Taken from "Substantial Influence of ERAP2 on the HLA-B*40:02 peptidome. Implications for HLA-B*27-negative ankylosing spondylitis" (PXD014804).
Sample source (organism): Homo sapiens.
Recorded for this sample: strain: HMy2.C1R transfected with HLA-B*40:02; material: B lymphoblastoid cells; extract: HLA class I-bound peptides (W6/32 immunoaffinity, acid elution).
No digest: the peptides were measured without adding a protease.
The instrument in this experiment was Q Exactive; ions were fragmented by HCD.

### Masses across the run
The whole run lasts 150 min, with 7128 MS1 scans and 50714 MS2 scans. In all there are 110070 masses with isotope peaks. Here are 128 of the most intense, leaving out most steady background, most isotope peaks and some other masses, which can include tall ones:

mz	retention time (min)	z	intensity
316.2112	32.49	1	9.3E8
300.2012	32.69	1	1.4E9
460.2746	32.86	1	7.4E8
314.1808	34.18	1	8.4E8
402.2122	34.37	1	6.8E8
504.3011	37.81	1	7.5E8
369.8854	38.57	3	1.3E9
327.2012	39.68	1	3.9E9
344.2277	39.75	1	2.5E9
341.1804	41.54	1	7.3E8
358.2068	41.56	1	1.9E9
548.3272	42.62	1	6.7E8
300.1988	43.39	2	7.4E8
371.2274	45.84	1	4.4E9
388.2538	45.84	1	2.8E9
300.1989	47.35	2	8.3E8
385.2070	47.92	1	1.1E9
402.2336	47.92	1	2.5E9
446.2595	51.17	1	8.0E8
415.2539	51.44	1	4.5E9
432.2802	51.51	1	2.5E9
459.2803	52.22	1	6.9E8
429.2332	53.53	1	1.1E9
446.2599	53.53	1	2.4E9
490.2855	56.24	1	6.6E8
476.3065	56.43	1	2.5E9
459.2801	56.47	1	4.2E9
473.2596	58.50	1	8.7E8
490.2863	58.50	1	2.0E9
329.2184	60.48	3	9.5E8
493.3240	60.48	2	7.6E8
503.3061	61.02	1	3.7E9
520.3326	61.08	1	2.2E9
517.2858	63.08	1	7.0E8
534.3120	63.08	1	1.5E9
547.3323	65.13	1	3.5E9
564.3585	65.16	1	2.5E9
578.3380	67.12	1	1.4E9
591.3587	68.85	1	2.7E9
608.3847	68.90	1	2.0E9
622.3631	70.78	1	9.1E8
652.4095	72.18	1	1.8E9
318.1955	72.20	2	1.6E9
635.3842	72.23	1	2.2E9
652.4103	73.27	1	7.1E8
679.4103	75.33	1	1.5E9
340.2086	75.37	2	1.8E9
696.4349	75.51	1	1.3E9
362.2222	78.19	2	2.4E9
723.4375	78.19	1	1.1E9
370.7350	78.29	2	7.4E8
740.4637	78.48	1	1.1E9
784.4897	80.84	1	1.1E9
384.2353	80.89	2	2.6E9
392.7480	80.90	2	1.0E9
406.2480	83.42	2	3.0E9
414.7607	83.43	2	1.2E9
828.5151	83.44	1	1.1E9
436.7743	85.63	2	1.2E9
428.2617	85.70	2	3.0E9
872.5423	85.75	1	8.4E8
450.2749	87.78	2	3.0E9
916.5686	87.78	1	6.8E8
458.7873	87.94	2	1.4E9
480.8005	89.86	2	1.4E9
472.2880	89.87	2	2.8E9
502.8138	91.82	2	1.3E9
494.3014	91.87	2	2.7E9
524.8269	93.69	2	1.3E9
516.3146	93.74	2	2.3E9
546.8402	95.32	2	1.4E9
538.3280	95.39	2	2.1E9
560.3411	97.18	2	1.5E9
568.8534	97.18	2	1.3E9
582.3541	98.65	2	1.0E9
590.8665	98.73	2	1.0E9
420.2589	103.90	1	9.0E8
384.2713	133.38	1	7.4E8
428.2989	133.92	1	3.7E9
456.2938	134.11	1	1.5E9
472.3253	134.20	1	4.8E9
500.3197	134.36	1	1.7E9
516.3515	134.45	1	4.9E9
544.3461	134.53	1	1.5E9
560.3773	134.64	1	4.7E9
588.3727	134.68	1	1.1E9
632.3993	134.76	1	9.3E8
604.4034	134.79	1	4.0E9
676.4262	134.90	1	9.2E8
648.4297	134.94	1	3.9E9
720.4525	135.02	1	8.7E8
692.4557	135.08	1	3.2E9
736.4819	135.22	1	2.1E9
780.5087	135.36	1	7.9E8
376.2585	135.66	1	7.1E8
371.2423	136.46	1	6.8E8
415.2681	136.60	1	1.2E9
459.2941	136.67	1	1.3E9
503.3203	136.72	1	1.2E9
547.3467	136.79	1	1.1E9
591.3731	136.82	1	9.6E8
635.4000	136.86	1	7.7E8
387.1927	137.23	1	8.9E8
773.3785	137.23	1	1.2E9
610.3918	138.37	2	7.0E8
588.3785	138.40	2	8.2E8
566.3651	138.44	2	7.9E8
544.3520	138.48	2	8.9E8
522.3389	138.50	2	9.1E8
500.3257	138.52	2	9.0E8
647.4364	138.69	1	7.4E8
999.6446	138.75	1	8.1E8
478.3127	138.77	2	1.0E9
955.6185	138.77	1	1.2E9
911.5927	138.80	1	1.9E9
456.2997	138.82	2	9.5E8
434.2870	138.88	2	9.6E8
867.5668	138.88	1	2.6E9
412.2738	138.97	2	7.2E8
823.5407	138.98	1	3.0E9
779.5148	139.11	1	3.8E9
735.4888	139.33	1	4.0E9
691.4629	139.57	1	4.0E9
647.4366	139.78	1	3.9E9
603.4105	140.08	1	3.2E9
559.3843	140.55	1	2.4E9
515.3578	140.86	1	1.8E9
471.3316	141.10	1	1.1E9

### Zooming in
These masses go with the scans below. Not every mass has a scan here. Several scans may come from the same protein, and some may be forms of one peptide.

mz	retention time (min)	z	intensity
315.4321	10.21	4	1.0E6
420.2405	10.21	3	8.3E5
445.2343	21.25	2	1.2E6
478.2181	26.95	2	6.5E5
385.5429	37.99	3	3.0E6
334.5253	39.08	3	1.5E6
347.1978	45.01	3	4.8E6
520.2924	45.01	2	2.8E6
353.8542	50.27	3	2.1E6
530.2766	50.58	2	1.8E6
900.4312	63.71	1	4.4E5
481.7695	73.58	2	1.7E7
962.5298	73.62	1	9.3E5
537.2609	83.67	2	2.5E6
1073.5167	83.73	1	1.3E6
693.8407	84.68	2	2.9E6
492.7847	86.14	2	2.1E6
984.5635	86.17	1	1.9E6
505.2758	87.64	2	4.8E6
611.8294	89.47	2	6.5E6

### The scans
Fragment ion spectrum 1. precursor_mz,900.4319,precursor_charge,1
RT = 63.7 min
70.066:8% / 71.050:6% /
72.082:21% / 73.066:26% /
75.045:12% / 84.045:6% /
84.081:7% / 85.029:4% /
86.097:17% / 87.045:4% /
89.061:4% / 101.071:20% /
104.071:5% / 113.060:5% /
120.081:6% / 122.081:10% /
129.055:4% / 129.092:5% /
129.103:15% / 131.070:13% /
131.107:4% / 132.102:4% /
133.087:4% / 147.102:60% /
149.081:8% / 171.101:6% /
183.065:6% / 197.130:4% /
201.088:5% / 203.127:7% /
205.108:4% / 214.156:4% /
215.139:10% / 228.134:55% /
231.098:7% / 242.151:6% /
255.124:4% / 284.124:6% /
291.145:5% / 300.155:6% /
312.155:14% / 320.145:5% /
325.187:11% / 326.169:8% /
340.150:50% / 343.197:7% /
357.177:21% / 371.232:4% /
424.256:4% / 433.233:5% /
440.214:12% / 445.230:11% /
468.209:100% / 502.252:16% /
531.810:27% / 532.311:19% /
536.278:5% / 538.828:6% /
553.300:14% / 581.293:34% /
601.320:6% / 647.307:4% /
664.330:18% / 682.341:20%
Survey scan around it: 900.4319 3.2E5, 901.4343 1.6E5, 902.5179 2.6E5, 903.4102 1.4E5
Possible identities: {"[Gln->pyro-Glu]-QEVQITEA": "99%"}
Peak assignments:
70.066:8% = unassigned / 71.050:6% = unassigned /
72.082:21% = imm(V) / 73.066:26% = unassigned /
75.045:12% = unassigned / 84.045:6% = a1 /
84.081:7% = unassigned / 85.029:4% = unassigned /
86.097:17% = imm(L/I) / 87.045:4% = unassigned /
89.061:4% = unassigned / 101.071:20% = imm(Q) /
104.071:5% = unassigned / 113.060:5% = unassigned /
120.081:6% = unassigned / 122.081:10% = unassigned /
129.055:4% = unassigned / 129.092:5% = unassigned /
129.103:15% = unassigned / 131.070:13% = unassigned /
131.107:4% = unassigned / 132.102:4% = unassigned /
133.087:4% = unassigned / 147.102:60% = unassigned /
149.081:8% = unassigned / 171.101:6% = unassigned /
183.065:6% = unassigned / 197.130:4% = unassigned /
201.088:5% = y2-H2O / 203.127:7% = unassigned /
205.108:4% = unassigned / 214.156:4% = unassigned /
215.139:10% = unassigned / 228.134:55% = unassigned /
231.098:7% = unassigned / 242.151:6% = unassigned /
255.124:4% = unassigned / 284.124:6% = unassigned /
291.145:5% = unassigned / 300.155:6% = unassigned /
312.155:14% = a3 / 320.145:5% = y3 /
325.187:11% = int(QIT-H2O) / 326.169:8% = unassigned /
340.150:50% = b3 / 343.197:7% = int(QIT) /
357.177:21% = int(EVQ) / 371.232:4% = unassigned /
424.256:4% = unassigned / 433.233:5% = y4 /
440.214:12% = a4 / 445.230:11% = unassigned /
468.209:100% = b4 / 502.252:16% = unassigned /
531.810:27% = unassigned / 532.311:19% = unassigned /
536.278:5% = unassigned / 538.828:6% = unassigned /
553.300:14% = unassigned / 581.293:34% = b5 /
601.320:6% = unassigned / 647.307:4% = unassigned /
664.330:18% = b6-H2O / 682.341:20% = b6
Looks chimeric with: VEAVGPESL [z=1] - y1 132.102, b3 300.155, y4 445.230, y5 502.252, b6 553.300, y6 601.320

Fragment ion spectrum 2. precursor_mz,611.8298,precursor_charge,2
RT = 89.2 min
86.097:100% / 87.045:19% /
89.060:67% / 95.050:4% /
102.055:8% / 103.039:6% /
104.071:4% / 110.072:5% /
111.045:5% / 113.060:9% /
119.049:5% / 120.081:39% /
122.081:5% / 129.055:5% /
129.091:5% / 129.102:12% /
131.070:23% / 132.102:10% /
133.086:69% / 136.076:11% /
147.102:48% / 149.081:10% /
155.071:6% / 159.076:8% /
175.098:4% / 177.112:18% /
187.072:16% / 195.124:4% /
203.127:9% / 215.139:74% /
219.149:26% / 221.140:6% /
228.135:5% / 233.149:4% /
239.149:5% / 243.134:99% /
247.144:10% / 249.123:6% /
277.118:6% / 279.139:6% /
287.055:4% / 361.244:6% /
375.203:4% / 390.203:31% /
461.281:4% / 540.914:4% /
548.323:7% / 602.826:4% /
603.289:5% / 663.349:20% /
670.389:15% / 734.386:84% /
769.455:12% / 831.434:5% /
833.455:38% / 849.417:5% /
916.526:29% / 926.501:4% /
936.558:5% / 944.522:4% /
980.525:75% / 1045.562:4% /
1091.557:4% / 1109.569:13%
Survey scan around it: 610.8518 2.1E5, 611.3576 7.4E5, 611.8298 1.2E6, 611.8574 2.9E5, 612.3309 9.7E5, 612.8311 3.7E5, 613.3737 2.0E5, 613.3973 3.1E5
Possible identities: {"IEFVADRLM[Oxidation]L": "99%"}
Peak assignments:
86.097:100% = imm(L/I) / 87.045:19% = unassigned /
89.060:67% = unassigned / 95.050:4% = unassigned /
102.055:8% = imm(E) / 103.039:6% = unassigned /
104.071:4% = unassigned / 110.072:5% = unassigned /
111.045:5% = unassigned / 113.060:9% = unassigned /
119.049:5% = unassigned / 120.081:39% = imm(F) /
122.081:5% = unassigned / 129.055:5% = unassigned /
129.091:5% = unassigned / 129.102:12% = unassigned /
131.070:23% = unassigned / 132.102:10% = y1 /
133.086:69% = unassigned / 136.076:11% = unassigned /
147.102:48% = unassigned / 149.081:10% = unassigned /
155.071:6% = unassigned / 159.076:8% = int(AD-CO) /
175.098:4% = unassigned / 177.112:18% = unassigned /
187.072:16% = int(AD) / 195.124:4% = unassigned /
203.127:9% = unassigned / 215.139:74% = a2 /
219.149:26% = int(FV-CO) / 221.140:6% = unassigned /
228.135:5% = unassigned / 233.149:4% = unassigned /
239.149:5% = unassigned / 243.134:99% = b2 /
247.144:10% = int(FV) / 249.123:6% = int(EF-CO) /
277.118:6% = int(EF) / 279.139:6% = y2 /
287.055:4% = unassigned / 361.244:6% = unassigned /
375.203:4% = unassigned / 390.203:31% = b3 /
461.281:4% = unassigned / 540.914:4% = unassigned /
548.323:7% = y4 / 602.826:4% = prec-H2O 2+ /
603.289:5% = unassigned / 663.349:20% = y5 /
670.389:15% = y6-CH4SO / 734.386:84% = y6 /
769.455:12% = y7-CH4SO / 831.434:5% = b7 /
833.455:38% = y7 / 849.417:5% = unassigned /
916.526:29% = a8 / 926.501:4% = unassigned /
936.558:5% = unassigned / 944.522:4% = b8 /
980.525:75% = y8 / 1045.562:4% = y9-CH4SO /
1091.557:4% = b9 / 1109.569:13% = y9

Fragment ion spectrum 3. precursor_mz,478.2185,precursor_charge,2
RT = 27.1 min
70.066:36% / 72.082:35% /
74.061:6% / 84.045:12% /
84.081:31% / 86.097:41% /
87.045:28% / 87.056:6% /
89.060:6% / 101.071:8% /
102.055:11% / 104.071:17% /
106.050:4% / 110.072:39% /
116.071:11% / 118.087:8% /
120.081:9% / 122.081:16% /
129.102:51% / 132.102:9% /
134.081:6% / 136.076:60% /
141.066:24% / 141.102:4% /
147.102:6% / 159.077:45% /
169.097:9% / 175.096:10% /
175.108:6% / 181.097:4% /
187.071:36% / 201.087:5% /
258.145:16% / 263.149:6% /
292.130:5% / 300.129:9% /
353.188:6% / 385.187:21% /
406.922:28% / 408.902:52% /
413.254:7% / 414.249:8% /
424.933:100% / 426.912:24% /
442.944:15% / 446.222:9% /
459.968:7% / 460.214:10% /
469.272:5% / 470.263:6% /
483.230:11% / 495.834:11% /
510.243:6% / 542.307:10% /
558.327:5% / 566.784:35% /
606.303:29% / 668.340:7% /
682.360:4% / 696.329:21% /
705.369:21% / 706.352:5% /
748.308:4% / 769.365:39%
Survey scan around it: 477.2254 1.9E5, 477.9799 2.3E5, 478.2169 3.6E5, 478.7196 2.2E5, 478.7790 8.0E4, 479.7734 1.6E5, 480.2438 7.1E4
Possible identities: {"GEYQRM[Oxidation]GV": "98%"}
Peak assignments:
70.066:36% = unassigned / 72.082:35% = imm(V) /
74.061:6% = unassigned / 84.045:12% = imm(E-H2O) /
84.081:31% = unassigned / 86.097:41% = unassigned /
87.045:28% = unassigned / 87.056:6% = unassigned /
89.060:6% = unassigned / 101.071:8% = imm(Q) /
102.055:11% = imm(E) / 104.071:17% = unassigned /
106.050:4% = unassigned / 110.072:39% = unassigned /
116.071:11% = unassigned / 118.087:8% = y1 /
120.081:9% = unassigned / 122.081:16% = unassigned /
129.102:51% = unassigned / 132.102:9% = unassigned /
134.081:6% = unassigned / 136.076:60% = imm(Y) /
141.066:24% = unassigned / 141.102:4% = unassigned /
147.102:6% = unassigned / 159.077:45% = a2 /
169.097:9% = unassigned / 175.096:10% = unassigned /
175.108:6% = y2 / 181.097:4% = unassigned /
187.071:36% = b2 / 201.087:5% = unassigned /
258.145:16% = y3-CH4SO / 263.149:6% = unassigned /
292.130:5% = unassigned / 300.129:9% = unassigned /
353.188:6% = y6-CH4SO 2+ / 385.187:21% = y6 2+ /
406.922:28% = unassigned / 408.902:52% = unassigned /
413.254:7% = unassigned / 414.249:8% = y4-CH4SO /
424.933:100% = unassigned / 426.912:24% = unassigned /
442.944:15% = unassigned / 446.222:9% = prec-CH4SO 2+ /
459.968:7% = unassigned / 460.214:10% = unassigned /
469.272:5% = unassigned / 470.263:6% = unassigned /
483.230:11% = unassigned / 495.834:11% = unassigned /
510.243:6% = unassigned / 542.307:10% = y5-CH4SO /
558.327:5% = unassigned / 566.784:35% = unassigned /
606.303:29% = y5 / 668.340:7% = unassigned /
682.360:4% = unassigned / 696.329:21% = unassigned /
705.369:21% = y6-CH4SO / 706.352:5% = unassigned /
748.308:4% = unassigned / 769.365:39% = y6

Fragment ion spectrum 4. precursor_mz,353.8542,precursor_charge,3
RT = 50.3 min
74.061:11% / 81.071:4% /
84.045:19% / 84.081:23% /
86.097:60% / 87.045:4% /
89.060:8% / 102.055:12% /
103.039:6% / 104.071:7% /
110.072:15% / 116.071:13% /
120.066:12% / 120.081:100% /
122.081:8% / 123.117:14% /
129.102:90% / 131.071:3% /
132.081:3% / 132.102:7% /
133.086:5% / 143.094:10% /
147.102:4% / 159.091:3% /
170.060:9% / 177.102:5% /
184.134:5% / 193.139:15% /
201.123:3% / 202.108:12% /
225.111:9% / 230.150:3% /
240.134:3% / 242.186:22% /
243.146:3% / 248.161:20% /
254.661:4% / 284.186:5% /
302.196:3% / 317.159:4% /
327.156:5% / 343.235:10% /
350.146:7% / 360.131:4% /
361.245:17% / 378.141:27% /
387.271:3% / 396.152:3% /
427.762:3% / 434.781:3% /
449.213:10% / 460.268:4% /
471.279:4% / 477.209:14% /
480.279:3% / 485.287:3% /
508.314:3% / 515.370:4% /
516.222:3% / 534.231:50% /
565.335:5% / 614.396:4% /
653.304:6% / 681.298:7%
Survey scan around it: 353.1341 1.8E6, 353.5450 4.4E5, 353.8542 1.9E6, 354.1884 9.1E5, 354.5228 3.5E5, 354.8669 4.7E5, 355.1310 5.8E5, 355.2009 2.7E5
Possible identities: {"EEHVGFLKT": "99%"}
Peak assignments:
74.061:11% = imm(T) / 81.071:4% = unassigned /
84.045:19% = imm(E-H2O) / 84.081:23% = imm(K-NH3) /
86.097:60% = imm(L/I) / 87.045:4% = unassigned /
89.060:8% = unassigned / 102.055:12% = a1 /
103.039:6% = unassigned / 104.071:7% = unassigned /
110.072:15% = imm(H) / 116.071:13% = y2-NH3 2+ /
120.066:12% = y1 / 120.081:100% = imm(F) /
122.081:8% = unassigned / 123.117:14% = unassigned /
129.102:90% = unassigned / 131.071:3% = unassigned /
132.081:3% = unassigned / 132.102:7% = unassigned /
133.086:5% = unassigned / 143.094:10% = unassigned /
147.102:4% = unassigned / 159.091:3% = unassigned /
170.060:9% = unassigned / 177.102:5% = unassigned /
184.134:5% = unassigned / 193.139:15% = unassigned /
201.123:3% = unassigned / 202.108:12% = unassigned /
225.111:9% = unassigned / 230.150:3% = y2-H2O /
240.134:3% = unassigned / 242.186:22% = int(LK) /
243.146:3% = unassigned / 248.161:20% = y2 /
254.661:4% = y4 2+ / 284.186:5% = unassigned /
302.196:3% = unassigned / 317.159:4% = unassigned /
327.156:5% = unassigned / 343.235:10% = y3-H2O /
350.146:7% = unassigned / 360.131:4% = unassigned /
361.245:17% = y3 / 378.141:27% = b3-H2O /
387.271:3% = unassigned / 396.152:3% = b3 /
427.762:3% = unassigned / 434.781:3% = unassigned /
449.213:10% = unassigned / 460.268:4% = unassigned /
471.279:4% = unassigned / 477.209:14% = b4-H2O /
480.279:3% = unassigned / 485.287:3% = unassigned /
508.314:3% = y4 / 515.370:4% = unassigned /
516.222:3% = unassigned / 534.231:50% = b5-H2O /
565.335:5% = y5 / 614.396:4% = unassigned /
653.304:6% = unassigned / 681.298:7% = b6-H2O

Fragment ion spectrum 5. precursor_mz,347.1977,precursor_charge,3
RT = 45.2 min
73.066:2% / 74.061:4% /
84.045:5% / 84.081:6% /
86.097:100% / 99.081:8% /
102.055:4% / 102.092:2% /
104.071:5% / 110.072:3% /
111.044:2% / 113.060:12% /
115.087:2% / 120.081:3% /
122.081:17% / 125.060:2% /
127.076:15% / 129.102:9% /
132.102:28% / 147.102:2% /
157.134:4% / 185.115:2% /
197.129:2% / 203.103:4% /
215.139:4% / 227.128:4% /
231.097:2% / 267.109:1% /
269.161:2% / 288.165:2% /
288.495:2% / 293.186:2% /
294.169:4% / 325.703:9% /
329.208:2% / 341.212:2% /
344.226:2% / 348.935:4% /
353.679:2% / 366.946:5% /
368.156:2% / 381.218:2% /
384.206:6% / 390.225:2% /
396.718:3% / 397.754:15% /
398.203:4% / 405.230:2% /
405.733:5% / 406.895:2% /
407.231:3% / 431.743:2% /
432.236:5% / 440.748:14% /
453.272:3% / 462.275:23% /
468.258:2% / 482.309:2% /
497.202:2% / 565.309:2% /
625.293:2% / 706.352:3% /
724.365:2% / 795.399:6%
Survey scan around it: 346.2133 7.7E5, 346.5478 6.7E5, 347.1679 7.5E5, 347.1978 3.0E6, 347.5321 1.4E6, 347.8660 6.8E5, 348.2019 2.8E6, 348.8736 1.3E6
Possible identities: {"TEHEKVAIL": "99%"}
Peak assignments:
73.066:2% = unassigned / 74.061:4% = a1 /
84.045:5% = imm(E-H2O) / 84.081:6% = imm(K-NH3) /
86.097:100% = imm(L/I) / 99.081:8% = unassigned /
102.055:4% = imm(E) / 102.092:2% = unassigned /
104.071:5% = unassigned / 110.072:3% = imm(H) /
111.044:2% = unassigned / 113.060:12% = unassigned /
115.087:2% = unassigned / 120.081:3% = unassigned /
122.081:17% = unassigned / 125.060:2% = unassigned /
127.076:15% = unassigned / 129.102:9% = unassigned /
132.102:28% = y1 / 147.102:2% = unassigned /
157.134:4% = unassigned / 185.115:2% = unassigned /
197.129:2% = unassigned / 203.103:4% = a2 /
215.139:4% = unassigned / 227.128:4% = unassigned /
231.097:2% = b2 / 267.109:1% = int(EH) /
269.161:2% = unassigned / 288.165:2% = unassigned /
288.495:2% = unassigned / 293.186:2% = unassigned /
294.169:4% = unassigned / 325.703:9% = unassigned /
329.208:2% = unassigned / 341.212:2% = unassigned /
344.226:2% = unassigned / 348.935:4% = unassigned /
353.679:2% = b6-H2O 2+ / 366.946:5% = unassigned /
368.156:2% = b3 / 381.218:2% = unassigned /
384.206:6% = unassigned / 390.225:2% = unassigned /
396.718:3% = unassigned / 397.754:15% = unassigned /
398.203:4% = b7 2+ / 405.230:2% = unassigned /
405.733:5% = unassigned / 406.895:2% = unassigned /
407.231:3% = unassigned / 431.743:2% = unassigned /
432.236:5% = unassigned / 440.748:14% = unassigned /
453.272:3% = unassigned / 462.275:23% = unassigned /
468.258:2% = unassigned / 482.309:2% = unassigned /
497.202:2% = b4 / 565.309:2% = unassigned /
625.293:2% = b5 / 706.352:3% = b6-H2O /
724.365:2% = b6 / 795.399:6% = b7

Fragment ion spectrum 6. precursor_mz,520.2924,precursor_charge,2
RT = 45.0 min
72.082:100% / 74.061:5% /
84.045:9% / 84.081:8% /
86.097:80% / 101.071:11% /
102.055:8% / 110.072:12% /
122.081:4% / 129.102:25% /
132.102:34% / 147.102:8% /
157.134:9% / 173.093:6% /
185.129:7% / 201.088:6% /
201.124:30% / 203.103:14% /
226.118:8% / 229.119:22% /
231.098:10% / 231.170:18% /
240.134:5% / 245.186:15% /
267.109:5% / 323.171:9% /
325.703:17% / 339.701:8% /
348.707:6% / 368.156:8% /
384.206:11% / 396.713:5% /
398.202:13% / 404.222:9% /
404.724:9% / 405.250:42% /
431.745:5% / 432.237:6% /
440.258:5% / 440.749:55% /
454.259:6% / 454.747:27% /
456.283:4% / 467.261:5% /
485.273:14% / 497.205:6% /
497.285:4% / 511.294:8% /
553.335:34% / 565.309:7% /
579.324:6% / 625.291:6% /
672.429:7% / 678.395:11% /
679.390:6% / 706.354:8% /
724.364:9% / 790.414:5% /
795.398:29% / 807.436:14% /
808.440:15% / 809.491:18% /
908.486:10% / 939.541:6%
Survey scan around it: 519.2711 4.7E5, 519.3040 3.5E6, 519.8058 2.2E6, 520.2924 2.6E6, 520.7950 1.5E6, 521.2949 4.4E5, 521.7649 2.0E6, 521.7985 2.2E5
The same neutral mass as scan 5, in a different charge state and at about the same time. Shared peaks include that scan's b2, b3, b4, b5, b6, b7, b7 2+ and y1.
Possible identities: {"TEHEKVAIL": "99%"}
Peak assignments:
72.082:100% = imm(V) / 74.061:5% = a1 /
84.045:9% = imm(E-H2O) / 84.081:8% = imm(K-NH3) /
86.097:80% = imm(L/I) / 101.071:11% = unassigned /
102.055:8% = imm(E) / 110.072:12% = imm(H) /
122.081:4% = unassigned / 129.102:25% = unassigned /
132.102:34% = y1 / 147.102:8% = unassigned /
157.134:9% = int(AI-CO) / 173.093:6% = unassigned /
185.129:7% = int(AI) / 201.088:6% = unassigned /
201.124:30% = unassigned / 203.103:14% = a2 /
226.118:8% = unassigned / 229.119:22% = unassigned /
231.098:10% = b2 / 231.170:18% = unassigned /
240.134:5% = unassigned / 245.186:15% = y2 /
267.109:5% = int(EH) / 323.171:9% = unassigned /
325.703:17% = unassigned / 339.701:8% = unassigned /
348.707:6% = unassigned / 368.156:8% = b3 /
384.206:11% = unassigned / 396.713:5% = unassigned /
398.202:13% = b7 2+ / 404.222:9% = unassigned /
404.724:9% = unassigned / 405.250:42% = y7 2+ /
431.745:5% = unassigned / 432.237:6% = unassigned /
440.258:5% = unassigned / 440.749:55% = unassigned /
454.259:6% = unassigned / 454.747:27% = b8 2+ /
456.283:4% = unassigned / 467.261:5% = unassigned /
485.273:14% = unassigned / 497.205:6% = b4 /
497.285:4% = unassigned / 511.294:8% = prec-H2O 2+ /
553.335:34% = unassigned / 565.309:7% = unassigned /
579.324:6% = unassigned / 625.291:6% = b5 /
672.429:7% = y6 / 678.395:11% = unassigned /
679.390:6% = unassigned / 706.354:8% = b6-H2O /
724.364:9% = b6 / 790.414:5% = unassigned /
795.398:29% = b7 / 807.436:14% = unassigned /
808.440:15% = unassigned / 809.491:18% = y7 /
908.486:10% = b8 / 939.541:6% = unassigned
Looks chimeric with: VEKQPPQVL [z=2] - b2 229.119, y2 231.170, y4 456.283, b4 485.273, y5 553.335, b7 807.436

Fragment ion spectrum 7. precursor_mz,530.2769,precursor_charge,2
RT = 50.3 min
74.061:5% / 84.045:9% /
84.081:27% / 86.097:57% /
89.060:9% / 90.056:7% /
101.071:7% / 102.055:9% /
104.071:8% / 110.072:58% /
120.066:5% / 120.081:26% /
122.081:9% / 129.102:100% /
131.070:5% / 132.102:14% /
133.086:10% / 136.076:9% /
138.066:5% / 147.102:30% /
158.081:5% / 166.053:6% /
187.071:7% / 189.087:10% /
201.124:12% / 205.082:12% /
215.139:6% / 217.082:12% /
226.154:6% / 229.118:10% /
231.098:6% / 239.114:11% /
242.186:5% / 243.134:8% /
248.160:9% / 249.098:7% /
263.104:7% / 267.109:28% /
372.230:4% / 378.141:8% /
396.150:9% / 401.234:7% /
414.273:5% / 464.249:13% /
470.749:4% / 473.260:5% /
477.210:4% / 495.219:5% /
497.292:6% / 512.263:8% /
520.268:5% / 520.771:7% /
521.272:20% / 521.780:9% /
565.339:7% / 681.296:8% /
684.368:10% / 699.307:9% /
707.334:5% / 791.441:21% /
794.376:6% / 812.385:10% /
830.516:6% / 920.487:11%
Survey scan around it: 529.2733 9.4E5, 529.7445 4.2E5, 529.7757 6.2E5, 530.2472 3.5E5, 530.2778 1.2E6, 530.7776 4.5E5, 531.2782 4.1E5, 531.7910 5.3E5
The same neutral mass as scan 4, at another charge and at about the same time. Recurring here: that scan's b3, y1, y2 and y5.
Possible identities: {"EEHVGFLKT": "99%"}
Peak assignments:
74.061:5% = imm(T) / 84.045:9% = imm(E-H2O) /
84.081:27% = imm(K-NH3) / 86.097:57% = imm(L/I) /
89.060:9% = unassigned / 90.056:7% = unassigned /
101.071:7% = unassigned / 102.055:9% = a1 /
104.071:8% = unassigned / 110.072:58% = imm(H) /
120.066:5% = y1 / 120.081:26% = imm(F) /
122.081:9% = unassigned / 129.102:100% = unassigned /
131.070:5% = unassigned / 132.102:14% = unassigned /
133.086:10% = unassigned / 136.076:9% = unassigned /
138.066:5% = unassigned / 147.102:30% = unassigned /
158.081:5% = unassigned / 166.053:6% = unassigned /
187.071:7% = unassigned / 189.087:10% = unassigned /
201.124:12% = unassigned / 205.082:12% = unassigned /
215.139:6% = unassigned / 217.082:12% = unassigned /
226.154:6% = unassigned / 229.118:10% = unassigned /
231.098:6% = a2 / 239.114:11% = unassigned /
242.186:5% = unassigned / 243.134:8% = unassigned /
248.160:9% = y2 / 249.098:7% = unassigned /
263.104:7% = unassigned / 267.109:28% = unassigned /
372.230:4% = unassigned / 378.141:8% = b3-H2O /
396.150:9% = b3 / 401.234:7% = y7 2+ /
414.273:5% = unassigned / 464.249:13% = unassigned /
470.749:4% = b8 2+ / 473.260:5% = unassigned /
477.210:4% = b4-H2O / 495.219:5% = b4 /
497.292:6% = unassigned / 512.263:8% = unassigned /
520.268:5% = unassigned / 520.771:7% = unassigned /
521.272:20% = prec-H2O 2+ / 521.780:9% = unassigned /
565.339:7% = y5 / 681.296:8% = b6-H2O /
684.368:10% = unassigned / 699.307:9% = b6 /
707.334:5% = unassigned / 791.441:21% = unassigned /
794.376:6% = b7-H2O / 812.385:10% = b7 /
830.516:6% = unassigned / 920.487:11% = unassigned

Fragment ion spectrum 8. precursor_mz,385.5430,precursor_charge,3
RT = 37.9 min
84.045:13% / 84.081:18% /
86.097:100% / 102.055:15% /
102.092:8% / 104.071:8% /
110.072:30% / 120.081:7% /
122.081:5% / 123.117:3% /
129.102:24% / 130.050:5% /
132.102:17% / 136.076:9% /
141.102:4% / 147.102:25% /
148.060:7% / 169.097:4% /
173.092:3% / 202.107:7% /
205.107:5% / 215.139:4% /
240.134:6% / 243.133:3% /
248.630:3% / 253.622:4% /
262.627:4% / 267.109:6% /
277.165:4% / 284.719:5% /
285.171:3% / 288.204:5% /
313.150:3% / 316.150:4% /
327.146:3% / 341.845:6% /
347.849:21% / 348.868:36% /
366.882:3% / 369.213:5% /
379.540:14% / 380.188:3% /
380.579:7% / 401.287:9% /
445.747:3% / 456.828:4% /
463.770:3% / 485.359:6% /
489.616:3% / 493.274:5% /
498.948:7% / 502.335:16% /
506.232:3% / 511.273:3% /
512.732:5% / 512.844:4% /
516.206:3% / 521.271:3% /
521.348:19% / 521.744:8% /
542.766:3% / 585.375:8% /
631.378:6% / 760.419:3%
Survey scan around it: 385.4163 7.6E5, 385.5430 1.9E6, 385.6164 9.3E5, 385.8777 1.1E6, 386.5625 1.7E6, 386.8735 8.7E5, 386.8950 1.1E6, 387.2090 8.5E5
Possible identities: {"HEKEETLRL": "99%"}
Peak assignments:
84.045:13% = imm(E-H2O) / 84.081:18% = imm(K-NH3) /
86.097:100% = imm(L/I) / 102.055:15% = imm(E) /
102.092:8% = unassigned / 104.071:8% = unassigned /
110.072:30% = imm(H) / 120.081:7% = unassigned /
122.081:5% = unassigned / 123.117:3% = unassigned /
129.102:24% = unassigned / 130.050:5% = unassigned /
132.102:17% = y1 / 136.076:9% = unassigned /
141.102:4% = unassigned / 147.102:25% = unassigned /
148.060:7% = unassigned / 169.097:4% = unassigned /
173.092:3% = unassigned / 202.107:7% = unassigned /
205.107:5% = unassigned / 215.139:4% = unassigned /
240.134:6% = unassigned / 243.133:3% = unassigned /
248.630:3% = unassigned / 253.622:4% = b4-H2O 2+ /
262.627:4% = b4 2+ / 267.109:6% = b2 /
277.165:4% = unassigned / 284.719:5% = unassigned /
285.171:3% = unassigned / 288.204:5% = y2 /
313.150:3% = unassigned / 316.150:4% = unassigned /
327.146:3% = b5 2+ / 341.845:6% = unassigned /
347.849:21% = unassigned / 348.868:36% = unassigned /
366.882:3% = unassigned / 369.213:5% = unassigned /
379.540:14% = prec-H2O 3+ / 380.188:3% = unassigned /
380.579:7% = unassigned / 401.287:9% = y3 /
445.747:3% = unassigned / 456.828:4% = unassigned /
463.770:3% = unassigned / 485.359:6% = unassigned /
489.616:3% = unassigned / 493.274:5% = unassigned /
498.948:7% = unassigned / 502.335:16% = y4 /
506.232:3% = b4-H2O / 511.273:3% = unassigned /
512.732:5% = unassigned / 512.844:4% = unassigned /
516.206:3% = unassigned / 521.271:3% = unassigned /
521.348:19% = unassigned / 521.744:8% = unassigned /
542.766:3% = unassigned / 585.375:8% = unassigned /
631.378:6% = y5 / 760.419:3% = y6

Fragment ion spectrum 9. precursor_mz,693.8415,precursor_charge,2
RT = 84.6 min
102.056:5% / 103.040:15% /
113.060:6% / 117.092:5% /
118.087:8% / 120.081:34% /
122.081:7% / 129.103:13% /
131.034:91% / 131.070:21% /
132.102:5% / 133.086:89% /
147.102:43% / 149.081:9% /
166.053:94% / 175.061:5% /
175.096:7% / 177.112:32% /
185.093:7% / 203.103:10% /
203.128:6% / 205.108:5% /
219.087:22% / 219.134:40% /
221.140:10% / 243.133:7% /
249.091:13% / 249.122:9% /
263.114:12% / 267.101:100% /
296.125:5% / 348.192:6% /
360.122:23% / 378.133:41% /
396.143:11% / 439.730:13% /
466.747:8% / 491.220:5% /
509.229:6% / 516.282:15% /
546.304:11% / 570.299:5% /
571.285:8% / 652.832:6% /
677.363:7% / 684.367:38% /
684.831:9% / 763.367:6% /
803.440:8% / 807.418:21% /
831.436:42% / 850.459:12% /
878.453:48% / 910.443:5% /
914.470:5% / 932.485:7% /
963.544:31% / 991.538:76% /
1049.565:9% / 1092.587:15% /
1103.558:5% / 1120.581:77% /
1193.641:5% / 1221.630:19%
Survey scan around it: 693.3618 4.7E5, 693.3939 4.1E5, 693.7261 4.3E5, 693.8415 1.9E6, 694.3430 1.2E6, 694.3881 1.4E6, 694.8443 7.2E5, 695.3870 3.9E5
Possible identities: {"REFLFNAIETM[Oxidation]": "99%"}
Peak assignments:
102.056:5% = imm(E) / 103.040:15% = unassigned /
113.060:6% = unassigned / 117.092:5% = unassigned /
118.087:8% = unassigned / 120.081:34% = imm(F) /
122.081:7% = unassigned / 129.103:13% = unassigned /
131.034:91% = unassigned / 131.070:21% = unassigned /
132.102:5% = unassigned / 133.086:89% = unassigned /
147.102:43% = unassigned / 149.081:9% = unassigned /
166.053:94% = y1 / 175.061:5% = unassigned /
175.096:7% = unassigned / 177.112:32% = unassigned /
185.093:7% = unassigned / 203.103:10% = y2-CH4SO /
203.128:6% = unassigned / 205.108:5% = unassigned /
219.087:22% = unassigned / 219.134:40% = unassigned /
221.140:10% = unassigned / 243.133:7% = int(IE) /
249.091:13% = y2-H2O / 249.122:9% = unassigned /
263.114:12% = unassigned / 267.101:100% = y2 /
296.125:5% = unassigned / 348.192:6% = unassigned /
360.122:23% = unassigned / 378.133:41% = y3-H2O /
396.143:11% = y3 / 439.730:13% = b7 2+ /
466.747:8% = unassigned / 491.220:5% = y4-H2O /
509.229:6% = y4 / 516.282:15% = unassigned /
546.304:11% = b4 / 570.299:5% = unassigned /
571.285:8% = unassigned / 652.832:6% = unassigned /
677.363:7% = unassigned / 684.367:38% = unassigned /
684.831:9% = prec-H2O 2+ / 763.367:6% = unassigned /
803.440:8% = unassigned / 807.418:21% = b6 /
831.436:42% = unassigned / 850.459:12% = a7 /
878.453:48% = b7 / 910.443:5% = unassigned /
914.470:5% = unassigned / 932.485:7% = unassigned /
963.544:31% = a8 / 991.538:76% = b8 /
1049.565:9% = unassigned / 1092.587:15% = a9 /
1103.558:5% = b9-NH3 / 1120.581:77% = b9 /
1193.641:5% = a10 / 1221.630:19% = b10

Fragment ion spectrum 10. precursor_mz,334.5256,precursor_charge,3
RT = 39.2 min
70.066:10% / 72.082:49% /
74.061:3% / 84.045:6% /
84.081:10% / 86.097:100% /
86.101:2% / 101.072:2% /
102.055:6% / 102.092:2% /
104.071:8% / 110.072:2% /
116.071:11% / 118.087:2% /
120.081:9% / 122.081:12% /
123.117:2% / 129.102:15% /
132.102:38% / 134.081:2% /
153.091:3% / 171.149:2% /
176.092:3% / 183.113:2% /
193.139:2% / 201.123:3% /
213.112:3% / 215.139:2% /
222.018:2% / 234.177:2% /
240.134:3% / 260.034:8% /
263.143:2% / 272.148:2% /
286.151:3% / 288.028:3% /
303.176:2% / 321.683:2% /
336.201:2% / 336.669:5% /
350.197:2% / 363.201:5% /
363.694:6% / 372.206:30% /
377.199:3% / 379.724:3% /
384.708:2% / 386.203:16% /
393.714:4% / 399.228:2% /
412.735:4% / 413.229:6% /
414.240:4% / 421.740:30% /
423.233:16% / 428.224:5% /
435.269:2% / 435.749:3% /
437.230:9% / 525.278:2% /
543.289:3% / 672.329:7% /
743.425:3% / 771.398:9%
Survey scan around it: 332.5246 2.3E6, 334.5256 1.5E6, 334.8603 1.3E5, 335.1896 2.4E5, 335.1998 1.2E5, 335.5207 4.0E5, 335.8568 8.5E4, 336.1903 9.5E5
Possible identities: {"REKEEVVL": "99%"}
Peak assignments:
70.066:10% = unassigned / 72.082:49% = imm(V) /
74.061:3% = unassigned / 84.045:6% = imm(E-H2O) /
84.081:10% = imm(K-NH3) / 86.097:100% = imm(L/I) /
86.101:2% = unassigned / 101.072:2% = unassigned /
102.055:6% = imm(E) / 102.092:2% = unassigned /
104.071:8% = unassigned / 110.072:2% = unassigned /
116.071:11% = unassigned / 118.087:2% = unassigned /
120.081:9% = unassigned / 122.081:12% = unassigned /
123.117:2% = unassigned / 129.102:15% = unassigned /
132.102:38% = y1 / 134.081:2% = unassigned /
153.091:3% = unassigned / 171.149:2% = unassigned /
176.092:3% = unassigned / 183.113:2% = unassigned /
193.139:2% = unassigned / 201.123:3% = unassigned /
213.112:3% = unassigned / 215.139:2% = unassigned /
222.018:2% = unassigned / 234.177:2% = unassigned /
240.134:3% = unassigned / 260.034:8% = unassigned /
263.143:2% = b4-H2O 2+ / 272.148:2% = b4 2+ /
286.151:3% = b2 / 288.028:3% = unassigned /
303.176:2% = unassigned / 321.683:2% = unassigned /
336.201:2% = unassigned / 336.669:5% = b5 2+ /
350.197:2% = y6-NH3 2+ / 363.201:5% = unassigned /
363.694:6% = unassigned / 372.206:30% = unassigned /
377.199:3% = b6-H2O 2+ / 379.724:3% = unassigned /
384.708:2% = unassigned / 386.203:16% = b6 2+ /
393.714:4% = unassigned / 399.228:2% = unassigned /
412.735:4% = unassigned / 413.229:6% = unassigned /
414.240:4% = unassigned / 421.740:30% = unassigned /
423.233:16% = y7 2+ / 428.224:5% = unassigned /
435.269:2% = unassigned / 435.749:3% = unassigned /
437.230:9% = unassigned / 525.278:2% = b4-H2O /
543.289:3% = b4 / 672.329:7% = b5 /
743.425:3% = unassigned / 771.398:9% = b6

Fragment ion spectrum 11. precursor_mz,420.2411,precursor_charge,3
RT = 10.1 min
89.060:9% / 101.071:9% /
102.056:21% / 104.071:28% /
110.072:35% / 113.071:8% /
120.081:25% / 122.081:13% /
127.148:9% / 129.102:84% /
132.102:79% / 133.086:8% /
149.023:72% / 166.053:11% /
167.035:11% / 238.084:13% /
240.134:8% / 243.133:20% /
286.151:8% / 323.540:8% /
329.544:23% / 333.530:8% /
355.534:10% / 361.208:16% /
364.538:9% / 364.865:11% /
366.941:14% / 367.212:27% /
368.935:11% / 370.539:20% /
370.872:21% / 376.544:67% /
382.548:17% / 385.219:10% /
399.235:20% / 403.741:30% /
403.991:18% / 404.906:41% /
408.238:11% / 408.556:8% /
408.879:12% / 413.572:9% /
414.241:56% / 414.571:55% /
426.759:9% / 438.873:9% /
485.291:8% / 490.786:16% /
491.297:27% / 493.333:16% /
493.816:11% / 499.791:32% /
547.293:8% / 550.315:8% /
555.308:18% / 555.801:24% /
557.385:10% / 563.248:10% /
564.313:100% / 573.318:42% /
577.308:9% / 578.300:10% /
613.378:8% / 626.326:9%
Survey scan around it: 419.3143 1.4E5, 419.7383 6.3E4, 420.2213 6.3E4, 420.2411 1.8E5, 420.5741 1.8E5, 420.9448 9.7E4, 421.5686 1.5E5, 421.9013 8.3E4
Possible identities: {"REKAKKQEEL": "99%"}
Peak assignments:
89.060:9% = unassigned / 101.071:9% = imm(Q) /
102.056:21% = imm(E) / 104.071:28% = unassigned /
110.072:35% = unassigned / 113.071:8% = unassigned /
120.081:25% = unassigned / 122.081:13% = unassigned /
127.148:9% = unassigned / 129.102:84% = unassigned /
132.102:79% = y1 / 133.086:8% = unassigned /
149.023:72% = unassigned / 166.053:11% = unassigned /
167.035:11% = unassigned / 238.084:13% = unassigned /
240.134:8% = unassigned / 243.133:20% = y2-H2O /
286.151:8% = b2 / 323.540:8% = unassigned /
329.544:23% = unassigned / 333.530:8% = unassigned /
355.534:10% = unassigned / 361.208:16% = unassigned /
364.538:9% = unassigned / 364.865:11% = unassigned /
366.941:14% = unassigned / 367.212:27% = unassigned /
368.935:11% = unassigned / 370.539:20% = unassigned /
370.872:21% = unassigned / 376.544:67% = unassigned /
382.548:17% = unassigned / 385.219:10% = unassigned /
399.235:20% = unassigned / 403.741:30% = unassigned /
403.991:18% = unassigned / 404.906:41% = unassigned /
408.238:11% = unassigned / 408.556:8% = unassigned /
408.879:12% = unassigned / 413.572:9% = unassigned /
414.241:56% = unassigned / 414.571:55% = prec-NH3 3+ /
426.759:9% = b7-NH3 2+ / 438.873:9% = unassigned /
485.291:8% = unassigned / 490.786:16% = b8-H2O 2+ /
491.297:27% = unassigned / 493.333:16% = unassigned /
493.816:11% = unassigned / 499.791:32% = b8 2+ /
547.293:8% = unassigned / 550.315:8% = unassigned /
555.308:18% = b9-H2O 2+ / 555.801:24% = b9-NH3 2+ /
557.385:10% = unassigned / 563.248:10% = unassigned /
564.313:100% = b9 2+ / 573.318:42% = unassigned /
577.308:9% = unassigned / 578.300:10% = unassigned /
613.378:8% = b5 / 626.326:9% = unassigned

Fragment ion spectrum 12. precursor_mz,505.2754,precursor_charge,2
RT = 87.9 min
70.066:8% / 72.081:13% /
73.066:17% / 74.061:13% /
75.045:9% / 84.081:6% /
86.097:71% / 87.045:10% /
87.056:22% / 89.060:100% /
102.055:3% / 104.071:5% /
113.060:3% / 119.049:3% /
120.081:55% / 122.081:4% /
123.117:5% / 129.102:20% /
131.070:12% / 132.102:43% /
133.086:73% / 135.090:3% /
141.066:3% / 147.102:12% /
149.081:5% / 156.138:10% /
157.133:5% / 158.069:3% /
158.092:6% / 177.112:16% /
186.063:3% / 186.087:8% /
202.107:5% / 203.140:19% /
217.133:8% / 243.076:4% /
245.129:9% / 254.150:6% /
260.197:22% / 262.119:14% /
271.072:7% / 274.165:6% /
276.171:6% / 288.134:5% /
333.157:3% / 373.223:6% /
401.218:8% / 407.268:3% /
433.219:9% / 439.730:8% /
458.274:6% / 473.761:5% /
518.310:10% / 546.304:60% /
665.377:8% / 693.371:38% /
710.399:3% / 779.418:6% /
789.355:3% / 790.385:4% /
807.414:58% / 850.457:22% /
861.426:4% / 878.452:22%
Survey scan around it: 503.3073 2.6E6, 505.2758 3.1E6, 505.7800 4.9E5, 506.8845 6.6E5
Compared with scan 9, this peptide measures about 377.13 Da lighter. Recurring here: scan 9's b4, b6, b7 and b7 2+. Moved by the same mass: that scan's y4 to 132.102 (y1 here).
Possible identities: {"REFLFNAI": "98%"}
Peak assignments:
70.066:8% = unassigned / 72.081:13% = unassigned /
73.066:17% = unassigned / 74.061:13% = unassigned /
75.045:9% = unassigned / 84.081:6% = unassigned /
86.097:71% = imm(L/I) / 87.045:10% = unassigned /
87.056:22% = imm(N) / 89.060:100% = unassigned /
102.055:3% = imm(E) / 104.071:5% = unassigned /
113.060:3% = unassigned / 119.049:3% = unassigned /
120.081:55% = imm(F) / 122.081:4% = unassigned /
123.117:5% = unassigned / 129.102:20% = unassigned /
131.070:12% = unassigned / 132.102:43% = y1 /
133.086:73% = unassigned / 135.090:3% = unassigned /
141.066:3% = unassigned / 147.102:12% = unassigned /
149.081:5% = unassigned / 156.138:10% = unassigned /
157.133:5% = unassigned / 158.069:3% = unassigned /
158.092:6% = int(NA-CO) / 177.112:16% = unassigned /
186.063:3% = unassigned / 186.087:8% = int(NA) /
202.107:5% = unassigned / 203.140:19% = y2 /
217.133:8% = unassigned / 243.076:4% = unassigned /
245.129:9% = unassigned / 254.150:6% = unassigned /
260.197:22% = unassigned / 262.119:14% = int(FN) /
271.072:7% = unassigned / 274.165:6% = unassigned /
276.171:6% = unassigned / 288.134:5% = unassigned /
333.157:3% = int(FNA) / 373.223:6% = unassigned /
401.218:8% = unassigned / 407.268:3% = unassigned /
433.219:9% = b3 / 439.730:8% = b7 2+ /
458.274:6% = unassigned / 473.761:5% = unassigned /
518.310:10% = a4 / 546.304:60% = b4 /
665.377:8% = a5 / 693.371:38% = b5 /
710.399:3% = unassigned / 779.418:6% = a6 /
789.355:3% = unassigned / 790.385:4% = b6-NH3 /
807.414:58% = b6 / 850.457:22% = a7 /
861.426:4% = b7-NH3 / 878.452:22% = b7

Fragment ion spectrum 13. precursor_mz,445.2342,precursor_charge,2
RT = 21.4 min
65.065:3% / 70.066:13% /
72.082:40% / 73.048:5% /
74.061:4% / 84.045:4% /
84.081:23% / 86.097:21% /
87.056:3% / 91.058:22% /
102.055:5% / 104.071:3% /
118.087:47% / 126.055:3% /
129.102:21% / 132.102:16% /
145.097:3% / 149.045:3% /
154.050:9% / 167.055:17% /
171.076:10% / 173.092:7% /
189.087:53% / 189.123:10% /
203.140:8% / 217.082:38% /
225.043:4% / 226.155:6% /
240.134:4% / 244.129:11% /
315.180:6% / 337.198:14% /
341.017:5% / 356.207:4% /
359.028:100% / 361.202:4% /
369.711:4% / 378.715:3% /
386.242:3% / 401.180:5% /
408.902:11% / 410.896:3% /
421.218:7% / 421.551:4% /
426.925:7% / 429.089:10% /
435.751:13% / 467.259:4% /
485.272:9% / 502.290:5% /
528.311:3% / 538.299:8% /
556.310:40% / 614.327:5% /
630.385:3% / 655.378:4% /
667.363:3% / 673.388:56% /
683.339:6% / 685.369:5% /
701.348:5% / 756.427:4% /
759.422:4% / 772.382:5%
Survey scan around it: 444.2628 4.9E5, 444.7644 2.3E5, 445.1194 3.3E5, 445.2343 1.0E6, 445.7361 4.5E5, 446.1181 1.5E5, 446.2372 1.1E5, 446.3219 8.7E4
Possible identities: {"SEPKGTTAV": "90%"}
Peak assignments:
65.065:3% = unassigned / 70.066:13% = imm(P) /
72.082:40% = imm(V) / 73.048:5% = unassigned /
74.061:4% = imm(T) / 84.045:4% = imm(E-H2O) /
84.081:23% = imm(K-NH3) / 86.097:21% = unassigned /
87.056:3% = unassigned / 91.058:22% = unassigned /
102.055:5% = imm(E) / 104.071:3% = unassigned /
118.087:47% = y1 / 126.055:3% = unassigned /
129.102:21% = unassigned / 132.102:16% = unassigned /
145.097:3% = unassigned / 149.045:3% = unassigned /
154.050:9% = unassigned / 167.055:17% = unassigned /
171.076:10% = unassigned / 173.092:7% = unassigned /
189.087:53% = a2 / 189.123:10% = y2 /
203.140:8% = unassigned / 217.082:38% = b2 /
225.043:4% = unassigned / 226.155:6% = unassigned /
240.134:4% = unassigned / 244.129:11% = unassigned /
315.180:6% = unassigned / 337.198:14% = y7 2+ /
341.017:5% = unassigned / 356.207:4% = unassigned /
359.028:100% = unassigned / 361.202:4% = unassigned /
369.711:4% = unassigned / 378.715:3% = unassigned /
386.242:3% = unassigned / 401.180:5% = unassigned /
408.902:11% = unassigned / 410.896:3% = unassigned /
421.218:7% = unassigned / 421.551:4% = unassigned /
426.925:7% = unassigned / 429.089:10% = unassigned /
435.751:13% = unassigned / 467.259:4% = unassigned /
485.272:9% = int(PKGTT) / 502.290:5% = unassigned /
528.311:3% = unassigned / 538.299:8% = unassigned /
556.310:40% = int(PKGTTA) / 614.327:5% = unassigned /
630.385:3% = unassigned / 655.378:4% = y7-H2O /
667.363:3% = unassigned / 673.388:56% = y7 /
683.339:6% = b7-H2O / 685.369:5% = unassigned /
701.348:5% = b7 / 756.427:4% = unassigned /
759.422:4% = unassigned / 772.382:5% = b8

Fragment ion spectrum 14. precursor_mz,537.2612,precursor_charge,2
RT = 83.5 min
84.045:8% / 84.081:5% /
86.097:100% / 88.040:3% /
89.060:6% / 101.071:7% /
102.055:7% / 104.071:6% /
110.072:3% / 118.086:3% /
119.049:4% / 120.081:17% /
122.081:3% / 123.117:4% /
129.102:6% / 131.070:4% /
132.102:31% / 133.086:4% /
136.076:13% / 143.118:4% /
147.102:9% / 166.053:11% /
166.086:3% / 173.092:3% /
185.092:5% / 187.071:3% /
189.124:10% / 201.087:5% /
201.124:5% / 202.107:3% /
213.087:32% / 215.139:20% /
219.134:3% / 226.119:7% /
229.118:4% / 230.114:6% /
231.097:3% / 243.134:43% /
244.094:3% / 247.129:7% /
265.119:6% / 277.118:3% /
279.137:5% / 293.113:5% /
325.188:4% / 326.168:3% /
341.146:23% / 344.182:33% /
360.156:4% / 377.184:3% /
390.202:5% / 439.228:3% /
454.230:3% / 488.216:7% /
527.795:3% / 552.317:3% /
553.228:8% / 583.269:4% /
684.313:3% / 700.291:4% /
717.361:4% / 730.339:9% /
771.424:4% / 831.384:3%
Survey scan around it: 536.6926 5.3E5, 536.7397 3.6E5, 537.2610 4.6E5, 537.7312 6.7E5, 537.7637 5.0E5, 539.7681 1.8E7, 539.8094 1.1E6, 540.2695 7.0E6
Possible identities: {"LEFPDQPDI": "99%"}
Peak assignments:
84.045:8% = imm(E-H2O) / 84.081:5% = unassigned /
86.097:100% = imm(L/I) / 88.040:3% = imm(D) /
89.060:6% = unassigned / 101.071:7% = imm(Q) /
102.055:7% = imm(E) / 104.071:6% = unassigned /
110.072:3% = unassigned / 118.086:3% = unassigned /
119.049:4% = unassigned / 120.081:17% = imm(F) /
122.081:3% = unassigned / 123.117:4% = unassigned /
129.102:6% = unassigned / 131.070:4% = unassigned /
132.102:31% = y1 / 133.086:4% = unassigned /
136.076:13% = unassigned / 143.118:4% = unassigned /
147.102:9% = unassigned / 166.053:11% = unassigned /
166.086:3% = unassigned / 173.092:3% = unassigned /
185.092:5% = int(PD-CO) / 187.071:3% = unassigned /
189.124:10% = unassigned / 201.087:5% = unassigned /
201.124:5% = unassigned / 202.107:3% = unassigned /
213.087:32% = int(PD) / 215.139:20% = a2 /
219.134:3% = unassigned / 226.119:7% = int(QP) /
229.118:4% = y2-H2O / 230.114:6% = unassigned /
231.097:3% = unassigned / 243.134:43% = b2 /
244.094:3% = int(DQ) / 247.129:7% = y2 /
265.119:6% = unassigned / 277.118:3% = int(EF) /
279.137:5% = unassigned / 293.113:5% = unassigned /
325.188:4% = unassigned / 326.168:3% = y3-H2O /
341.146:23% = int(PDQ) / 344.182:33% = y3 /
360.156:4% = int(FPD) / 377.184:3% = unassigned /
390.202:5% = b3 / 439.228:3% = unassigned /
454.230:3% = y4-H2O / 488.216:7% = int(FPDQ) /
527.795:3% = unassigned / 552.317:3% = unassigned /
553.228:8% = int(PDQPD) / 583.269:4% = unassigned /
684.313:3% = y6 / 700.291:4% = unassigned /
717.361:4% = unassigned / 730.339:9% = b6 /
771.424:4% = unassigned / 831.384:3% = y7

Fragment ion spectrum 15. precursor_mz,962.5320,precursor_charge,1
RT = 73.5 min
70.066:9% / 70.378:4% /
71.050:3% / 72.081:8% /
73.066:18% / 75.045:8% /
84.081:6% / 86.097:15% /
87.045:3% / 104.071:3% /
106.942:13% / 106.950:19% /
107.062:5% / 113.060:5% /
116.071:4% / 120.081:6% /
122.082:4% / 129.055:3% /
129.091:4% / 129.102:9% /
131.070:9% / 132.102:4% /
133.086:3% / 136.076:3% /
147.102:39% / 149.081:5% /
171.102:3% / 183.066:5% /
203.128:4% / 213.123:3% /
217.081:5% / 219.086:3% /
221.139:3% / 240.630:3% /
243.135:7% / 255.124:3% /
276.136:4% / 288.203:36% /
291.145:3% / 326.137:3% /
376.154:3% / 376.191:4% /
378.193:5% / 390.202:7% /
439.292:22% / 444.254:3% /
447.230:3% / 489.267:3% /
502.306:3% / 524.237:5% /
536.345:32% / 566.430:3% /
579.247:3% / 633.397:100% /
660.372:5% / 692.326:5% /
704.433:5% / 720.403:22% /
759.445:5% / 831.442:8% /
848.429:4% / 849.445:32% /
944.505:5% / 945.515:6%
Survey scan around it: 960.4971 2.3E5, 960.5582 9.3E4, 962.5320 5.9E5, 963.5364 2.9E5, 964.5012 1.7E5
Relative to scan 2, the neutral mass is about 260.12 Da lighter. The peaks in common include that scan's b2, b3, b7 and y1. Moved by the same mass: scan 2's y4 to 288.203 (y2 here), y8 to 720.403 (y6 here), y9 to 849.445 (y7 here).
Possible identities: {"IEFVADRL": "99%"}
Peak assignments:
70.066:9% = unassigned / 70.378:4% = unassigned /
71.050:3% = unassigned / 72.081:8% = imm(V) /
73.066:18% = unassigned / 75.045:8% = unassigned /
84.081:6% = unassigned / 86.097:15% = imm(L/I) /
87.045:3% = unassigned / 104.071:3% = unassigned /
106.942:13% = unassigned / 106.950:19% = unassigned /
107.062:5% = unassigned / 113.060:5% = unassigned /
116.071:4% = unassigned / 120.081:6% = imm(F) /
122.082:4% = unassigned / 129.055:3% = unassigned /
129.091:4% = unassigned / 129.102:9% = unassigned /
131.070:9% = unassigned / 132.102:4% = y1 /
133.086:3% = unassigned / 136.076:3% = unassigned /
147.102:39% = unassigned / 149.081:5% = unassigned /
171.102:3% = unassigned / 183.066:5% = unassigned /
203.128:4% = unassigned / 213.123:3% = unassigned /
217.081:5% = unassigned / 219.086:3% = unassigned /
221.139:3% = unassigned / 240.630:3% = unassigned /
243.135:7% = b2 / 255.124:3% = unassigned /
276.136:4% = unassigned / 288.203:36% = y2 /
291.145:3% = unassigned / 326.137:3% = unassigned /
376.154:3% = unassigned / 376.191:4% = unassigned /
378.193:5% = unassigned / 390.202:7% = b3 /
439.292:22% = unassigned / 444.254:3% = unassigned /
447.230:3% = unassigned / 489.267:3% = b4 /
502.306:3% = unassigned / 524.237:5% = unassigned /
536.345:32% = unassigned / 566.430:3% = unassigned /
579.247:3% = unassigned / 633.397:100% = unassigned /
660.372:5% = unassigned / 692.326:5% = unassigned /
704.433:5% = unassigned / 720.403:22% = y6 /
759.445:5% = unassigned / 831.442:8% = b7 /
848.429:4% = unassigned / 849.445:32% = y7 /
944.505:5% = unassigned / 945.515:6% = unassigned

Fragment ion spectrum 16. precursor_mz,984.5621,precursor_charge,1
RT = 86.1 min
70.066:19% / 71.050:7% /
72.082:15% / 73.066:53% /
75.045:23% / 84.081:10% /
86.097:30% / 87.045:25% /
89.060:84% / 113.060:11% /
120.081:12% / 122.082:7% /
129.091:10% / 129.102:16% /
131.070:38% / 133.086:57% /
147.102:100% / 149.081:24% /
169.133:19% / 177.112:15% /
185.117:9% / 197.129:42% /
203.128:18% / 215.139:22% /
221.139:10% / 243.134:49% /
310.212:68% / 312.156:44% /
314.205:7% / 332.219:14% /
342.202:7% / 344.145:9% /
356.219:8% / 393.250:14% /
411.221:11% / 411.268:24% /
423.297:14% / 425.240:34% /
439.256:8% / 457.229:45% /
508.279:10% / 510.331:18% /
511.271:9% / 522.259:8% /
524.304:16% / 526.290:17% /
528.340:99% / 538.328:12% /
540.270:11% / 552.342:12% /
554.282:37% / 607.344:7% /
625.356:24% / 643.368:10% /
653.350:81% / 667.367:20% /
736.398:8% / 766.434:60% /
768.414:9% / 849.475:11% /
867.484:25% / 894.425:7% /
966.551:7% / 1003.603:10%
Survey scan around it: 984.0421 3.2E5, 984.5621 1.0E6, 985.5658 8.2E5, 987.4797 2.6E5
Possible identities: {"IEVDPVLTV": "99%"}
Peak assignments:
70.066:19% = imm(P) / 71.050:7% = unassigned /
72.082:15% = imm(V) / 73.066:53% = unassigned /
75.045:23% = unassigned / 84.081:10% = unassigned /
86.097:30% = imm(L/I) / 87.045:25% = unassigned /
89.060:84% = unassigned / 113.060:11% = unassigned /
120.081:12% = unassigned / 122.082:7% = unassigned /
129.091:10% = unassigned / 129.102:16% = unassigned /
131.070:38% = unassigned / 133.086:57% = unassigned /
147.102:100% = unassigned / 149.081:24% = unassigned /
169.133:19% = unassigned / 177.112:15% = unassigned /
185.117:9% = unassigned / 197.129:42% = unassigned /
203.128:18% = unassigned / 215.139:22% = a2 /
221.139:10% = unassigned / 243.134:49% = b2 /
310.212:68% = int(PVL) / 312.156:44% = int(VDP) /
314.205:7% = a3 / 332.219:14% = y3 /
342.202:7% = b3 / 344.145:9% = int(EVD) /
356.219:8% = unassigned / 393.250:14% = unassigned /
411.221:11% = int(VDPV) / 411.268:24% = unassigned /
423.297:14% = unassigned / 425.240:34% = int(DPVL) /
439.256:8% = unassigned / 457.229:45% = b4 /
508.279:10% = unassigned / 510.331:18% = y5-H2O /
511.271:9% = unassigned / 522.259:8% = unassigned /
524.304:16% = unassigned / 526.290:17% = a5 /
528.340:99% = y5 / 538.328:12% = unassigned /
540.270:11% = unassigned / 552.342:12% = unassigned /
554.282:37% = b5 / 607.344:7% = unassigned /
625.356:24% = y6-H2O / 643.368:10% = y6 /
653.350:81% = b6 / 667.367:20% = unassigned /
736.398:8% = unassigned / 766.434:60% = b7 /
768.414:9% = unassigned / 849.475:11% = b8-H2O /
867.484:25% = b8 / 894.425:7% = unassigned /
966.551:7% = prec-H2O / 1003.603:10% = unassigned

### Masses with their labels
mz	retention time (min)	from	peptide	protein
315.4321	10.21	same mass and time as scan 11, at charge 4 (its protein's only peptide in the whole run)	REKAKKQEEL	KRI1 (rests on one peptide)
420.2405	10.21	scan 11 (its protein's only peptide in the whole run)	REKAKKQEEL	KRI1 (rests on one peptide)
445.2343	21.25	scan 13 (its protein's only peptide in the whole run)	SEPKGTTAV	SHQ1 (rests on one peptide)
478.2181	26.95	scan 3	GEYQRM[Oxidation]GV	RRM2
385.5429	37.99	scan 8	HEKEETLRL	PCNT
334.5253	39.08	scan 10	REKEEVVL	PCNT
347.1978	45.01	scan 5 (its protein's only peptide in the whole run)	TEHEKVAIL	CCDC97 (rests on one peptide)
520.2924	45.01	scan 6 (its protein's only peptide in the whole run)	TEHEKVAIL	CCDC97 (rests on one peptide)
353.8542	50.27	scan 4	EEHVGFLKT	EMC7
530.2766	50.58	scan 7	EEHVGFLKT	EMC7
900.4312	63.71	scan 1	[Gln->pyro-Glu]-QEVQITEA	RRM2
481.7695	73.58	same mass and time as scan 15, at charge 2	IEFVADRL	RRM2 (or a close relative)
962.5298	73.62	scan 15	IEFVADRL	RRM2 (or a close relative)
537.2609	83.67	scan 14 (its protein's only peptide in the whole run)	LEFPDQPDI	CAMKK2 (rests on one peptide)
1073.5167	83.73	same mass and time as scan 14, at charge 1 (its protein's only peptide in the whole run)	LEFPDQPDI	CAMKK2 (rests on one peptide)
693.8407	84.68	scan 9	REFLFNAIETM[Oxidation]	RRM2 (or a close relative)
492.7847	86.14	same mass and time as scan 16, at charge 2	IEVDPVLTV	NT5C3A
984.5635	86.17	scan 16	IEVDPVLTV	NT5C3A
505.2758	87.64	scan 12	REFLFNAI	RRM2 (or a close relative)
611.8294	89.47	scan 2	IEFVADRLM[Oxidation]L	RRM2

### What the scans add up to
- Scans 1, 2, 3, 9, 12 and 15: 6 peptides of Ribonucleoside-diphosphate reductase subunit M2 (RRM2, P31350). These scans cover residues 151-158, 190-200, 324-333 and 367-374 of its 389 residues. 3 of the peptides could also come from a close relative.
- Scans 8 and 10: 2 peptides of Pericentrin (PCNT, O95613). These scans cover residues 312-319 and 1067-1075 of its 3336 residues.